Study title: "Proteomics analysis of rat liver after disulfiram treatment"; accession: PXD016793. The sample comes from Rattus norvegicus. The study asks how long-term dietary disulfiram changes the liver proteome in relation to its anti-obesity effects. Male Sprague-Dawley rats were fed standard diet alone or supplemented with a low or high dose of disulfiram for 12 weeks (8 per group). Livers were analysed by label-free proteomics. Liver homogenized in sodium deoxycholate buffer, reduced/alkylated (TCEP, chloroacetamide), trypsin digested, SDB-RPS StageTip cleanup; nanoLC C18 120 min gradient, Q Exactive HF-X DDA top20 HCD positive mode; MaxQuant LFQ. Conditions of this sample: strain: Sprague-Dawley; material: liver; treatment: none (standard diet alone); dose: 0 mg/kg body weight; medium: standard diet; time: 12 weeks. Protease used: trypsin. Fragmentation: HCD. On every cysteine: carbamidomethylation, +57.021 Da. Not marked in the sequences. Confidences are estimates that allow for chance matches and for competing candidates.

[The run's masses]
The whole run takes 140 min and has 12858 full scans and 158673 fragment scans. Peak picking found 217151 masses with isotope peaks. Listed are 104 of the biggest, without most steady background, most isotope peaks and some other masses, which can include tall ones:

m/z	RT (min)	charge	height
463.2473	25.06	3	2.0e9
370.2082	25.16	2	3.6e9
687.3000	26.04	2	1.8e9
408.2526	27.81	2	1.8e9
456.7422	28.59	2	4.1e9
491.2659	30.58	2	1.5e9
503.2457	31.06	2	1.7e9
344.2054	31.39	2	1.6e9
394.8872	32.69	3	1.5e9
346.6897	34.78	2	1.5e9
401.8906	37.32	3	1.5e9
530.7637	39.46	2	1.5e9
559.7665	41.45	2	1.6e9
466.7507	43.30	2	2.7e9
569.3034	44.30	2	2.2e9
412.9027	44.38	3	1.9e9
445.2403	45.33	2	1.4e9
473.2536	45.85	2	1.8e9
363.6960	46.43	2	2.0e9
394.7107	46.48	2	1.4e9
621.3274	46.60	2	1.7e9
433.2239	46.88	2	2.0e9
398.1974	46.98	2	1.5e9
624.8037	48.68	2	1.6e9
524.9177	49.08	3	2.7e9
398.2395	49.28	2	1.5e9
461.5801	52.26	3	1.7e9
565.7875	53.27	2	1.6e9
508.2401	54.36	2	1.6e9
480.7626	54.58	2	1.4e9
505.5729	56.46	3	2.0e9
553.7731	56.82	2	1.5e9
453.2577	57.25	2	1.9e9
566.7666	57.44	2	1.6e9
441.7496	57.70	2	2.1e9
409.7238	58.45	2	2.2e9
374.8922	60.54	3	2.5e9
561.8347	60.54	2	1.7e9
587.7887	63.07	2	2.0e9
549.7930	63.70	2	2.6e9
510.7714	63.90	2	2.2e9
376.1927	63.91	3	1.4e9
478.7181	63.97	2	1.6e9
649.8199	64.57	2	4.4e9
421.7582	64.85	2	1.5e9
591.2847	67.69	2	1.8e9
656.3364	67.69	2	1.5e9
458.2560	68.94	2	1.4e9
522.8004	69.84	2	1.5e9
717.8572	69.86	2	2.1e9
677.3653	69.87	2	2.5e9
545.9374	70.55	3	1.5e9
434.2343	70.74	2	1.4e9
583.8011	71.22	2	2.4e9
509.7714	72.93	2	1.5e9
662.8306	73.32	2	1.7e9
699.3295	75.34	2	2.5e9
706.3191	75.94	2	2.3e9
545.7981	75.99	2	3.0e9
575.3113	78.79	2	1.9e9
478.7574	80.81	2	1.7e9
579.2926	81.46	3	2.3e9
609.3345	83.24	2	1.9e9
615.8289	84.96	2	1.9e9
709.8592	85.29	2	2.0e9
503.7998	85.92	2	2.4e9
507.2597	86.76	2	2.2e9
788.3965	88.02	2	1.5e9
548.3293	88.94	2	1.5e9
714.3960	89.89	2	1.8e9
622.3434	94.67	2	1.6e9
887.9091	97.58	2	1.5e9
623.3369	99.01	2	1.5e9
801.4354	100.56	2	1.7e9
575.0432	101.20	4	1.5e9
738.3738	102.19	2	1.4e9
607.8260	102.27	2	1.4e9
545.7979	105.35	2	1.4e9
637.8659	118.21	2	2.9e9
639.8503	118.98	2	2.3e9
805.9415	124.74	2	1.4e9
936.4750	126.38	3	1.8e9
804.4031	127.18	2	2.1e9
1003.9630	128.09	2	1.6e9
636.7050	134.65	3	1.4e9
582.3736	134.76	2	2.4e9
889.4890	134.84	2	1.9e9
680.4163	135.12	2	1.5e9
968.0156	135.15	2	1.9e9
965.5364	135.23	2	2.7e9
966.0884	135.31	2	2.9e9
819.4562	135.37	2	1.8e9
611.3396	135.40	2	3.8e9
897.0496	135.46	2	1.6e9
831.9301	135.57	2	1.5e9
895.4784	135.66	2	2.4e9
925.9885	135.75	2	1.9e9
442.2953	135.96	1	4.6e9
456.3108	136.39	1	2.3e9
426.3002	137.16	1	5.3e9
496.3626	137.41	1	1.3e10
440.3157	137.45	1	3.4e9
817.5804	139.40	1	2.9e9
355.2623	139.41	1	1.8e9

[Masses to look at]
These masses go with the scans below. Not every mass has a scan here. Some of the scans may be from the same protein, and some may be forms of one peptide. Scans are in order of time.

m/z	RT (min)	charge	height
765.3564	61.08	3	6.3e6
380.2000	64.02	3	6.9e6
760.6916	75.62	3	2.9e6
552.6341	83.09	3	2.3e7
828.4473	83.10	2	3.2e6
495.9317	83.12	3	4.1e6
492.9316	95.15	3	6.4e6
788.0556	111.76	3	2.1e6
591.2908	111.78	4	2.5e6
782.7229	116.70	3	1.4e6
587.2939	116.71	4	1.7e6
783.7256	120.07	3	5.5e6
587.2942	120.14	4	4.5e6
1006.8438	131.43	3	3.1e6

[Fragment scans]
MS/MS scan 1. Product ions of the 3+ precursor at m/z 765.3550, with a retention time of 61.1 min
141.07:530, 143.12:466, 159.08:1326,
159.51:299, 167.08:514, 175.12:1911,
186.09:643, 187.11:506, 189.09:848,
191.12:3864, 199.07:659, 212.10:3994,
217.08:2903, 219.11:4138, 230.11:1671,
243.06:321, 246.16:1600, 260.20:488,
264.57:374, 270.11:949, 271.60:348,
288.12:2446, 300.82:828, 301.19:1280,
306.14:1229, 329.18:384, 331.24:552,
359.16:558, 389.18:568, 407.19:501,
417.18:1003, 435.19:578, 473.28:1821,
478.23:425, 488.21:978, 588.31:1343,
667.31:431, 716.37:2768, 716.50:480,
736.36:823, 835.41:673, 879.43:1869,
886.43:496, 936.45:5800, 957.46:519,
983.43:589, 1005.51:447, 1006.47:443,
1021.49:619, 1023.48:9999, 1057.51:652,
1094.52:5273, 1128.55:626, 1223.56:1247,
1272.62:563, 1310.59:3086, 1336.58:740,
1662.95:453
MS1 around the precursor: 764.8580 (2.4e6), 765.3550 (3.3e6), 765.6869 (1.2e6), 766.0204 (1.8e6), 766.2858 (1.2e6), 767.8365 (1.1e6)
Fragment annotation: y2 +LK = 260.20, y3 +A = 331.24, y6 +EEM[Oxidation] = 736.36, y7 +V = 835.41, y9 +AD = 1021.49, y12 +AED = 1336.58, y19^2 = 983.43, b2 +AS = 159.08, b3 +A = 230.11, b4 +V = 329.18, b2-H2O = 141.07, b3-H2O = 212.10, a4 = 301.19
Peptide call: ASAVSGADGNKAEDADVEEM[Oxidation]ALK
Probability: 90%
Other possibilities: -
Likely co-fragmented peptide: FASEASGYQDNIAR, 2+, precursor 764.86. Ions: y1 = 175.12, b2 = 219.11, y2 = 246.16, b3 = 306.14, b4 = 435.19, y4 = 473.28, y5 = 588.31, y6 = 716.37, y7 = 879.43, y8 = 936.45, y9 = 1023.48, y10 = 1094.52, y12 = 1310.59

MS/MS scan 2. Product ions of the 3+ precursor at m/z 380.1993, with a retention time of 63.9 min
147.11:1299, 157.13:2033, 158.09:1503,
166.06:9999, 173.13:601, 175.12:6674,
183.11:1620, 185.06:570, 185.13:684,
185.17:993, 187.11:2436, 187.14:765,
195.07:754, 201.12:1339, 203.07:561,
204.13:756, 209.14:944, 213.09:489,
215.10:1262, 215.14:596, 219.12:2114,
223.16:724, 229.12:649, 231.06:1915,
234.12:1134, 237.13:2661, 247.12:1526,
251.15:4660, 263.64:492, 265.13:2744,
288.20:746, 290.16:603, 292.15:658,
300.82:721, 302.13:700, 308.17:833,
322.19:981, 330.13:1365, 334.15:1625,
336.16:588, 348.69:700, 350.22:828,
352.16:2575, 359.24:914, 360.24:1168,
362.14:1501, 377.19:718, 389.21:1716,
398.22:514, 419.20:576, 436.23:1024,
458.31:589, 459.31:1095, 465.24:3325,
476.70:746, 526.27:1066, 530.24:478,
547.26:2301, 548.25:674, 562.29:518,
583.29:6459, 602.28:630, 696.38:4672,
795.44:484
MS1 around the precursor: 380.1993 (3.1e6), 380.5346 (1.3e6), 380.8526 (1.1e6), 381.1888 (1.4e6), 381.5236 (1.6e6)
Fragment annotation: y1 +R = 175.12, y3 +VD = 389.21, y4 +H = 526.27, y4^2 = 263.64, y5 +G = 583.29, y5^2 = 292.15, y6 +L = 696.38, y6^2 = 348.69, y7 +V = 795.44, y7^2 = 398.22, b2 +LD = 229.12, y1-NH3 = 158.09, a2 = 201.12, internal LGH = 308.17, internal DDV = 330.13, internal HVD = 352.16
Peptide call: LDDVLGHVDR
Probability: 99%
Other possibilities: -

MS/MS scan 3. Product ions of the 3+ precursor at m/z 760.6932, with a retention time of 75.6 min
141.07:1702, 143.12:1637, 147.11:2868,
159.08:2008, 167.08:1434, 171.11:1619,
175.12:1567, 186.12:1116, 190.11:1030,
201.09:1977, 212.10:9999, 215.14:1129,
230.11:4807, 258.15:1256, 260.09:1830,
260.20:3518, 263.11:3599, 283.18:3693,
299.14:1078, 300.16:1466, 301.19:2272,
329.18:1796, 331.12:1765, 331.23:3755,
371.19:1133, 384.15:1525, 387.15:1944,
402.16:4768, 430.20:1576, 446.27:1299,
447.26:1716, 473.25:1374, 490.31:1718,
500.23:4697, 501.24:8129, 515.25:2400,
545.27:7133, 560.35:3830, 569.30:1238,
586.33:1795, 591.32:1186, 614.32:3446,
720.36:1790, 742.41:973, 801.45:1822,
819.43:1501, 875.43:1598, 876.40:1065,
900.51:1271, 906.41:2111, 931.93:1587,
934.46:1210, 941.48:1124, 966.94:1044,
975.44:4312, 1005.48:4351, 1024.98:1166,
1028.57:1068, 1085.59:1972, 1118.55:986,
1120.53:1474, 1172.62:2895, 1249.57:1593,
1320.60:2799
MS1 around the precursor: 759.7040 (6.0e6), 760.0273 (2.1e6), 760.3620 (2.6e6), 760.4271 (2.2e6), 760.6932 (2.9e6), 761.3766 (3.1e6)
Fragment annotation: y1 +K = 147.11, y2 +L = 260.20, y3 +A = 331.23, y5 +EM = 591.32, y6 +E = 720.36, y7 +V = 819.43, y8 +D = 934.46, y10 +DA = 1120.53, y11 +E = 1249.57, y12 +A = 1320.60, y18^2 = 931.93, y19^2 +S = 975.44, y20^2 +V = 1024.98, b2 +AS = 159.08, b3 +A = 230.11, b4 +V = 329.18, b12^2 = 515.25, y19-NH3^2 = 966.94, b2-H2O = 141.07, b3-H2O = 212.10, a4 = 301.19, internal SAV = 258.15, internal SGAD = 331.12, internal AEDA = 387.15
Peptide call: ASAVSGADGNKAEDADVEEMALK via the M+2 peak
Probability: 99%
Other possibilities: -

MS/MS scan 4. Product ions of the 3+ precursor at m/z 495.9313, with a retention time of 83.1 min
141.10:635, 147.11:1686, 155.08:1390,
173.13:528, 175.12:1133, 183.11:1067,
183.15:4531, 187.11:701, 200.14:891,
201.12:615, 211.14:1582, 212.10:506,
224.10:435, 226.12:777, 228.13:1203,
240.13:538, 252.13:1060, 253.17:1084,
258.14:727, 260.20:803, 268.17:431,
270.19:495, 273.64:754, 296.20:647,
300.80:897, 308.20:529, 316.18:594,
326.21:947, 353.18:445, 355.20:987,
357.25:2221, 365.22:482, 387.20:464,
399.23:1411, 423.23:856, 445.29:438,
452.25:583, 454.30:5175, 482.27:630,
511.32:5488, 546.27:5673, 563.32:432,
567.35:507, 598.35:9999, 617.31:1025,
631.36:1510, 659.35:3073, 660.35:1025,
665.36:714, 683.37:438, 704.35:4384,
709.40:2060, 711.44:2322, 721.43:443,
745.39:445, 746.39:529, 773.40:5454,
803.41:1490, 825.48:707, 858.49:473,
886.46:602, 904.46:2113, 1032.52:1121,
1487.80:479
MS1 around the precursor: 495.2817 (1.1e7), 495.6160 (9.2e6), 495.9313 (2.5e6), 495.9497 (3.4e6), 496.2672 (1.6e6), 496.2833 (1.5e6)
Fragment annotation: y1 +R = 175.12, y3 +TF = 423.23, y5 +GH = 617.31, y6 +S = 704.35, y7 +V = 803.41, y8 +T = 904.46, y9 +Q = 1032.52, b2 +PL = 211.14, b3 +G = 268.17, b4 +S = 355.20, b7 +VQT = 683.37, y8-H2O = 886.46, b7-H2O = 665.36, a2 = 183.15, internal LGS-H2O = 240.13, internal LGS = 258.14
Peptide call: PLGSVQTVSGHTFR
Probability: 99%
Other possibilities: -

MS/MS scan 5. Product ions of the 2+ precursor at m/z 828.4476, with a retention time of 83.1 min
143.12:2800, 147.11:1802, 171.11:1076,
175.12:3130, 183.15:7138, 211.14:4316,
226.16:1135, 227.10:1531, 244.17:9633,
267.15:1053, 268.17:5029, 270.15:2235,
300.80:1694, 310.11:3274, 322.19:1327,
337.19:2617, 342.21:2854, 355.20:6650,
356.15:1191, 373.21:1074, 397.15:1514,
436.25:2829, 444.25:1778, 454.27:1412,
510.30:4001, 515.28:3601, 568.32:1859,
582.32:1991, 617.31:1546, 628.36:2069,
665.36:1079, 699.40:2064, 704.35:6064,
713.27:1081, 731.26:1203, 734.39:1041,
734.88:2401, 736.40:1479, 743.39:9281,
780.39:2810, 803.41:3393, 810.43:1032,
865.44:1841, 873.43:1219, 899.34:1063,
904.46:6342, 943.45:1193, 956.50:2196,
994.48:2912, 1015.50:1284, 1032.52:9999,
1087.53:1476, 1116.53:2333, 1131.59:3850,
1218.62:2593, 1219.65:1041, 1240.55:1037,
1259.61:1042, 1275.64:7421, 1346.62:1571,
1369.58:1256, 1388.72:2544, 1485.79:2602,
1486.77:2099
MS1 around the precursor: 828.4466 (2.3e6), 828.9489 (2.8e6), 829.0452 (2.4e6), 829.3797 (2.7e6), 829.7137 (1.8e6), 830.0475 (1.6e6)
Relative to scan 4, the neutral mass is about 170.11 Da heavier. The two peak together, so the shorter may have broken off the longer in the ion source. Recurring here: that scan's y1, y5, y6, y7, y8 and y9.
Fragment annotation: y1 +R = 175.12, y2 +F = 322.19, y5 +GHT = 617.31, y6 +S = 704.35, y7 +V = 803.41, y8 +T = 904.46, y9 +Q = 1032.52, y10 +V = 1131.59, y11 +S = 1218.62, y12 +G = 1275.64, y13 +L = 1388.72, y14 +P = 1485.79, y14^2 = 743.39, b2 +AV = 171.11, b3 +P = 268.17, y9-NH3 = 1015.50, y14-H2O^2 = 734.39, y14-NH3^2 = 734.88, a2 = 143.12, internal PL-CO = 183.15, internal PL = 211.14, internal PLGS = 355.20, internal PLGSV = 454.27, internal PLGSVQ = 582.32
Peptide call: AVPLGSVQTVSGHTFR
Probability: 99%
Other possibilities: -
Likely co-fragmented peptide: KAAAPAPEEEMDECEQALAAEPK, 3+, precursor 829.04. Ions: y1 = 147.11, y2 = 244.17, b4 = 342.21, y3 = 373.21, y4 = 444.25, b6 = 510.30, y5 = 515.28, y6 = 628.36, y7 = 699.40, b8 = 736.40, b9 = 865.44, y9 = 956.50, b10 = 994.48, y10 = 1116.53, b12 = 1240.55, b13 = 1369.58

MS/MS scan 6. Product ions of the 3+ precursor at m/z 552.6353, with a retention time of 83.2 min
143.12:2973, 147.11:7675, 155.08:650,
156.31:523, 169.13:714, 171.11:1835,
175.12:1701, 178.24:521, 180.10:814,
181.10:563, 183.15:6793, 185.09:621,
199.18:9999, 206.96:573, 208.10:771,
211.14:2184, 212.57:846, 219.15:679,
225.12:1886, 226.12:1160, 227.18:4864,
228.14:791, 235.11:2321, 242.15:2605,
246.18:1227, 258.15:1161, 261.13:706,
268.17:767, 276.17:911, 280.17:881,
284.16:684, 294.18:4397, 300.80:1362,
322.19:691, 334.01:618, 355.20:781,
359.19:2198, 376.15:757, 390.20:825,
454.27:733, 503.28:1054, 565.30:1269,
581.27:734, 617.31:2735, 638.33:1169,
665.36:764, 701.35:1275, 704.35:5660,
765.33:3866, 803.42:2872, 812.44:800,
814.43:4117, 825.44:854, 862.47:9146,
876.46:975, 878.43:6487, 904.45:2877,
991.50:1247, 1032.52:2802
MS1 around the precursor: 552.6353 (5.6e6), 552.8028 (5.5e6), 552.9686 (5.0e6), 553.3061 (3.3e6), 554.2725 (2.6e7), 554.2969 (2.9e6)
The same neutral mass as scan 5, at another charge and at about the same time. Shared peaks include scan 5's b2, b3, y1, y2, y6, y7 and y9.
Fragment annotation: y1 +R = 175.12, y2 +F = 322.19, y6 = 704.35, y7 +V = 803.42, y9 +QT = 1032.52, y12^2 +GSV = 638.33, b2 +AV = 171.11, b3 +P = 268.17, a2 = 143.12, internal LGS = 258.15, internal PLGS = 355.20, internal PLGSV = 454.27
Peptide call: AVPLGSVQTVSGHTFR
Probability: 99%
Other possibilities: -

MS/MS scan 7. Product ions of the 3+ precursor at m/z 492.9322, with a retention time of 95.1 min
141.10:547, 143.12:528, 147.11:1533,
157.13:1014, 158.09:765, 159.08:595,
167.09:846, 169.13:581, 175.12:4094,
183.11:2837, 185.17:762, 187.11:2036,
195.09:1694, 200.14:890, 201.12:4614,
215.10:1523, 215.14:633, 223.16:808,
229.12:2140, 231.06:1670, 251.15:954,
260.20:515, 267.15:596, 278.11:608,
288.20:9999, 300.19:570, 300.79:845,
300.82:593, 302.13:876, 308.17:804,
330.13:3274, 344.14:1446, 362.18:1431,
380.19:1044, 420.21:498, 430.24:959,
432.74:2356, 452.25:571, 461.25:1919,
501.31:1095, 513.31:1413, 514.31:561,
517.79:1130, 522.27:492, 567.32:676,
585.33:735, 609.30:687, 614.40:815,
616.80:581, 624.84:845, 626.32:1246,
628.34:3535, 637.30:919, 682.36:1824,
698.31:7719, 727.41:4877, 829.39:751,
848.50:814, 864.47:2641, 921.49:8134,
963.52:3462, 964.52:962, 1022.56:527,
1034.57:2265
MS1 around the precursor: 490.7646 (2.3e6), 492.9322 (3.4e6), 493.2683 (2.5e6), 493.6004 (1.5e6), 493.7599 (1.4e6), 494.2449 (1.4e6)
Against scan 2, the neutral mass is about 338.20 Da heavier. Recurring here: that scan's b2. Moved by the same mass, divided by the ion's charge: scan 2's y1 to 513.31 (y5 here), y3 to 727.41 (y7 here), y4 to 864.47 (y8 here), y4^2 to 432.74 (y8^2 here), y5 to 921.49 (y9 here).
Fragment annotation: y3 +PAL = 300.19, y5 +RG = 513.31, y6 +D = 628.34, y7 +V = 727.41, y8 +H = 864.47, y8^2 = 432.74, y9 +G = 921.49, y9^2 = 461.25, y10 +L = 1034.57, y10^2 = 517.79, y11^2 +V = 567.32, y12^2 +D = 624.84, y13^2 +D = 682.36, b2 +LD = 229.12, b3 +D = 344.14, a2 = 201.12, internal LGH = 308.17, internal DDV = 330.13
Peptide call: LDDVLGHVDRGPAL
Probability: 99%
Other possibilities: -

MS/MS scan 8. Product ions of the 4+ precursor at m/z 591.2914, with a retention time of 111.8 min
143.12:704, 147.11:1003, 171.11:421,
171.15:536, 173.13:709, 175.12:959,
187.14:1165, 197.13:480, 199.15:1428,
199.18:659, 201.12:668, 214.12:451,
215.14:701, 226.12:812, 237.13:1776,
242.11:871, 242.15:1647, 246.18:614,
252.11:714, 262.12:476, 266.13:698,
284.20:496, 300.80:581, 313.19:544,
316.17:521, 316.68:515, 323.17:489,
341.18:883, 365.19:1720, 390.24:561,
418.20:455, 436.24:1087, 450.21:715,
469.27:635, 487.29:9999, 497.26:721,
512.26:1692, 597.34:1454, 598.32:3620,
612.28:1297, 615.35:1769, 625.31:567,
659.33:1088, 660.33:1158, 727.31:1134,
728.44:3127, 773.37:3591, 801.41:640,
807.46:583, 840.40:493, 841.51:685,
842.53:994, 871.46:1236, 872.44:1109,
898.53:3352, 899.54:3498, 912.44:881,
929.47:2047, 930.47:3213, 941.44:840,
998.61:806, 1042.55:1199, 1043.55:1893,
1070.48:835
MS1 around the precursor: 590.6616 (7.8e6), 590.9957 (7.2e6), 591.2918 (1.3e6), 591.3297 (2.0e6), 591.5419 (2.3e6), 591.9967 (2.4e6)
Fragment annotation: y1 +R = 175.12, y3 +QD = 418.20, y5 +GH = 612.28, y6 +D = 727.31, y7 +L = 840.40, y8 +T = 941.44, y9 +E = 1070.48, b4 = 450.21, b7-H2O^2 = 365.19, a2 = 171.11
Peptide call: TPHNPISLAM[Oxidation]TLETLDGHQDR
Probability: 90%
Other possibilities: -
Likely co-fragmented peptide: VHQFFNVGLIQPGSVK, 3+, precursor 590.66. Ions: y1 = 147.11, b2 = 237.13, y2 = 246.18, y4 = 390.24, y5 = 487.29, b4 = 512.26, y6 = 615.35, b6 = 773.37, y8 = 841.51, b7 = 872.44, y9 = 898.53, b8 = 929.47, b9 = 1042.55

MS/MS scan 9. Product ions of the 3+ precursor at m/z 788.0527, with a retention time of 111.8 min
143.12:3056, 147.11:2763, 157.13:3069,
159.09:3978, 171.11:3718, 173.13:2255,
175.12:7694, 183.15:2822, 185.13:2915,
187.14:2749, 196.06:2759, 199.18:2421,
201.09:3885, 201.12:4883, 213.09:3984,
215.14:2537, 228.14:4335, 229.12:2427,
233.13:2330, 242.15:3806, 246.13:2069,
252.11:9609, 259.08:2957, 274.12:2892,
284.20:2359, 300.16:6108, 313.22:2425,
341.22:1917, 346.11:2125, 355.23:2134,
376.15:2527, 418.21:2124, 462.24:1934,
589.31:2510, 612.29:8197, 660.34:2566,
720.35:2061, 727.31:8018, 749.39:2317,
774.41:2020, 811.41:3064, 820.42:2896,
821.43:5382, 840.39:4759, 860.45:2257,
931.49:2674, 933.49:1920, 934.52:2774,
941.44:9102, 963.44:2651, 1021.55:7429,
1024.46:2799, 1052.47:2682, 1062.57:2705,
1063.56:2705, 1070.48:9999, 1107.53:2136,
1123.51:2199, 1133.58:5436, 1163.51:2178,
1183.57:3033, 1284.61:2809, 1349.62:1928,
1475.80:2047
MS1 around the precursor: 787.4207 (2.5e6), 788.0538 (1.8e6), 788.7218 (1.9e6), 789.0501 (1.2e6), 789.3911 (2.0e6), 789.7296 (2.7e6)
The same neutral mass as scan 8, in a different charge state and at about the same time. Shared peaks include scan 8's y1, y3, y5, y6, y7, y8 and y9.
Fragment annotation: y1 +R = 175.12, y3 +QD = 418.21, y5 +GH = 612.29, y6 +D = 727.31, y7 +L = 840.39, y8 +T = 941.44, y9 +E = 1070.48, y10 +L = 1183.57, y11 +T = 1284.61, b6 = 660.34, b8 +SL = 860.45, b9 +A = 931.49, y9-H2O = 1052.47, a2 = 171.11, internal HNPI = 462.24
Peptide call: TPHNPISLAM[Oxidation]TLETLDGHQDR
Probability: 99%
Other possibilities: -

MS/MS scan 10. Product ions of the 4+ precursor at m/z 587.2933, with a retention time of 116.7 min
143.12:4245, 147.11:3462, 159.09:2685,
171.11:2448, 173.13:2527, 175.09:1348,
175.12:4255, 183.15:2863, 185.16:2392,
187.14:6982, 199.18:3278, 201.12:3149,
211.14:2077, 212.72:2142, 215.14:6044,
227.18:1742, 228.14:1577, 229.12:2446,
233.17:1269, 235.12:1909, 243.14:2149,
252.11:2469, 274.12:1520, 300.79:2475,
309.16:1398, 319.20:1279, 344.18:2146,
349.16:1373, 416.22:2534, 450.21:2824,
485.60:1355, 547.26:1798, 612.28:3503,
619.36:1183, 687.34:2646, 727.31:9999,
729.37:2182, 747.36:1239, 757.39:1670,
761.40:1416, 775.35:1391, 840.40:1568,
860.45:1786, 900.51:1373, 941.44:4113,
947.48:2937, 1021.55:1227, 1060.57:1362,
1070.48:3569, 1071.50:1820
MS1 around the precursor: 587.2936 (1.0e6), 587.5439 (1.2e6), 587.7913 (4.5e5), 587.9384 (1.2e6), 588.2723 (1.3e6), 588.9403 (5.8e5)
Relative to scan 9, the neutral mass is about 15.99 Da lighter. The peaks in common include that scan's b8, y1, y5, y6, y7, y8 and y9.
Fragment annotation: y1 +R = 175.12, y5 = 612.28, y6 +D = 727.31, y7 +L = 840.40, y8 +T = 941.44, y9 +E = 1070.48, b4 = 450.21, b5 +P = 547.26, b8 +ISL = 860.45, b7-H2O = 729.37, a2 = 171.11, internal TLE = 344.18, internal PHN = 349.16
Peptide call: TPHNPISLAMTLETLDGHQDR
Probability: 90%
Other possibilities: -

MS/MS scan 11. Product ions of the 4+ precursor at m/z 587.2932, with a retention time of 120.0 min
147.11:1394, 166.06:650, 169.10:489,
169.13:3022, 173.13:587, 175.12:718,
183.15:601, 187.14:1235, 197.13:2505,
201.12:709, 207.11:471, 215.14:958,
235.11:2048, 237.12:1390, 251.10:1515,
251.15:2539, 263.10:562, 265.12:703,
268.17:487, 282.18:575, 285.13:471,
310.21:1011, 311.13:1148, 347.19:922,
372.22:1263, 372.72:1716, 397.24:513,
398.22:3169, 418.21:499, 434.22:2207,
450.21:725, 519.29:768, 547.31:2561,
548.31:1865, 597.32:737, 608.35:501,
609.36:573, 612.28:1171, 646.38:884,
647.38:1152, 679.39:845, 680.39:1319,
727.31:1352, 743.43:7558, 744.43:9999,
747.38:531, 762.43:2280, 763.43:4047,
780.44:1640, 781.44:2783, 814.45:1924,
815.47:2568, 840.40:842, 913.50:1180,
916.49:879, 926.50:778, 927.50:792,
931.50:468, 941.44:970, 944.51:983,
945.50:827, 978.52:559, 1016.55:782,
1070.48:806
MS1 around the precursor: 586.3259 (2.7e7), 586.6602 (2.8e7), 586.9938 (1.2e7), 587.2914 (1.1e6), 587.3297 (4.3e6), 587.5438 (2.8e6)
Same precursor as scan 10, but 3 min later. Shared peaks include that scan's b4, y1, y5, y6, y7, y8 and y9.
Fragment annotation: y1 +R = 175.12, y3 +QD = 418.21, y5 +GH = 612.28, y6 +D = 727.31, y7 +L = 840.40, y8 +T = 941.44, y9 +E = 1070.48, b4 = 450.21, b7 +PIS = 747.38, b9 +LA = 931.50, b9-H2O = 913.50
Peptide call: TPHNPISLAMTLETLDGHQDR
Probability: 90%
Other possibilities: -
Likely co-fragmented peptide: IHFPLATYAPVISAEK, 3+, precursor 586.33. Ions: y1 = 147.11, b2 = 251.15, y3 = 347.19, b3 = 398.22, y4 = 434.22, b5 = 608.35, y6 = 646.38, b6 = 679.39, y7 = 743.43, b7 = 780.44

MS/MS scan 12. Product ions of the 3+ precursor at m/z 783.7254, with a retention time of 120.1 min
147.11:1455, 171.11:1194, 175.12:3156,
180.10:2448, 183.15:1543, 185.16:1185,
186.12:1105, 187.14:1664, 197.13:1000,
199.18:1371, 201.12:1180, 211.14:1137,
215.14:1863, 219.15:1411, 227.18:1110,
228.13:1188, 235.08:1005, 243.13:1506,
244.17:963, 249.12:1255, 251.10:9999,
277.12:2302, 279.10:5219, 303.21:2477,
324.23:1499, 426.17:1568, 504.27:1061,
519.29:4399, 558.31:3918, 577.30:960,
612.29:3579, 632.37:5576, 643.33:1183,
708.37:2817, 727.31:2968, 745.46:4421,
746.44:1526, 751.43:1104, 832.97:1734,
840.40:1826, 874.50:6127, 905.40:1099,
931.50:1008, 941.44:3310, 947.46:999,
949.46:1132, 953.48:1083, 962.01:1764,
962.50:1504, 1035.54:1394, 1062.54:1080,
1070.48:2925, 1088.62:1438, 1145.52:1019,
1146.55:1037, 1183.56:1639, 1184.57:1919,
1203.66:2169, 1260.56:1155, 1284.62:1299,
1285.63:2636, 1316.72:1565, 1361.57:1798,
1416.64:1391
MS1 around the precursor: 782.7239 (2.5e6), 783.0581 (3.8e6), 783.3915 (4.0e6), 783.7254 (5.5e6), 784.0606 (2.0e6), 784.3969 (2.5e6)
Fragment annotation: y1 +R = 175.12, y5 = 612.29, y6 +D = 727.31, y7 +L = 840.40, y8 +T = 941.44, y9 +E = 1070.48, y10 +L = 1183.56, y11 +T = 1284.62, b9 = 931.50, b10 +M = 1062.54, b11-NH3 = 1146.55, a2 = 171.11, y11 13C = 1285.63
Peptide call: TPHNPISLAMTLETLDGHQDR via the M+3 peak
Probability: 90%
Other possibilities: -

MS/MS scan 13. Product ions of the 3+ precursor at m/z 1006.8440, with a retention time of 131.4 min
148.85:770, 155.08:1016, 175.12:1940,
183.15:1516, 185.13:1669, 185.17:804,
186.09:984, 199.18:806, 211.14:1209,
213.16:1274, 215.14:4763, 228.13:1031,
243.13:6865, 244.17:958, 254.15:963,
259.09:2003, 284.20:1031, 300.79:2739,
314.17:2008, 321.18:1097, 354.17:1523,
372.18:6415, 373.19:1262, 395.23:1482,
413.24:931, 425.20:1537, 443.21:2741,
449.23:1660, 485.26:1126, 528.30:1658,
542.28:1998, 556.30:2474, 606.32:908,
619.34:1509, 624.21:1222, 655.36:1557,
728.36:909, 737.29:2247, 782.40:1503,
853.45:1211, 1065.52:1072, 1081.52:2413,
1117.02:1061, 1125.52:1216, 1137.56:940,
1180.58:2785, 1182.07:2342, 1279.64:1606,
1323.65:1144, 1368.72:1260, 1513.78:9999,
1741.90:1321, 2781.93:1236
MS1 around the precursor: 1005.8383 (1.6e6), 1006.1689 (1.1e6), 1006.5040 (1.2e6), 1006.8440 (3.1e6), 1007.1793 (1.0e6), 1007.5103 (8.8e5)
Fragment annotation: y3 +SSK = 321.18, y4 +Q = 449.23, y6 +GL = 619.34, y7 +Y = 782.40, y8 +A = 853.45, y10 +NN = 1081.52, y11 +V = 1180.58, y14 +PHV = 1513.78, y16 +DI = 1741.90, y20^2 = 1125.52, y21^2 +I = 1182.07, y24^2 +LAV = 1323.65, b2 +LE = 243.13, b3 +E = 372.18, b4 +L = 485.26, b5 +A = 556.30, b6 +V = 655.36, y20-NH3^2 = 1117.02, b3-H2O = 354.17, a2 = 215.14, a5 = 528.30, internal IP-CO = 183.15, internal LA = 185.13, internal VI-CO = 185.17, internal AN = 186.09, internal IP = 211.14, internal VI = 213.16, internal EE = 259.09, internal LAV = 284.20, internal ELA = 314.17, internal VIC = 373.19, internal ELAV = 413.24, internal EELA = 443.21
Peptide call: LEELAVICANYDIPHVVNNAYGLQSSK via the M+1 peak
Probability: 99%
Other possibilities: -

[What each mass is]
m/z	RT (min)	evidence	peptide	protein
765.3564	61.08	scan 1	ASAVSGADGNKAEDADVEEM[Oxidation]ALK	Sepsecs
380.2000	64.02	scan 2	LDDVLGHVDR	Sepsecs
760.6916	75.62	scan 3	ASAVSGADGNKAEDADVEEMALK via the M+2 peak	Sepsecs
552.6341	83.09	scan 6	AVPLGSVQTVSGHTFR	Sepsecs
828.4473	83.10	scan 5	AVPLGSVQTVSGHTFR	Sepsecs
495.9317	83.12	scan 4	PLGSVQTVSGHTFR	Sepsecs
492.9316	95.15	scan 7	LDDVLGHVDRGPAL	Sepsecs
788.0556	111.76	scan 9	TPHNPISLAM[Oxidation]TLETLDGHQDR	Sepsecs
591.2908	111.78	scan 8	TPHNPISLAM[Oxidation]TLETLDGHQDR	Sepsecs
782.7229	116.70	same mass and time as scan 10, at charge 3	TPHNPISLAMTLETLDGHQDR	Sepsecs
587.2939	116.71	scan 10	TPHNPISLAMTLETLDGHQDR	Sepsecs
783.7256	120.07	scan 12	TPHNPISLAMTLETLDGHQDR via the M+3 peak	Sepsecs
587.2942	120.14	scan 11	TPHNPISLAMTLETLDGHQDR	Sepsecs
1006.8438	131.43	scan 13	LEELAVICANYDIPHVVNNAYGLQSSK via the M+1 peak	Sepsecs

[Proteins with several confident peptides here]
- Scans 1, 2, 3, 4, 5, 6, 7, 8, 9, 10, 11, 12 and 13: 7 peptides of O-phosphoseryl-tRNA(Sec) selenium transferase (Sepsecs, A6IJH3). These scans cover residues 235-261, 366-386, 405-420 and 468-504 of its 504 residues.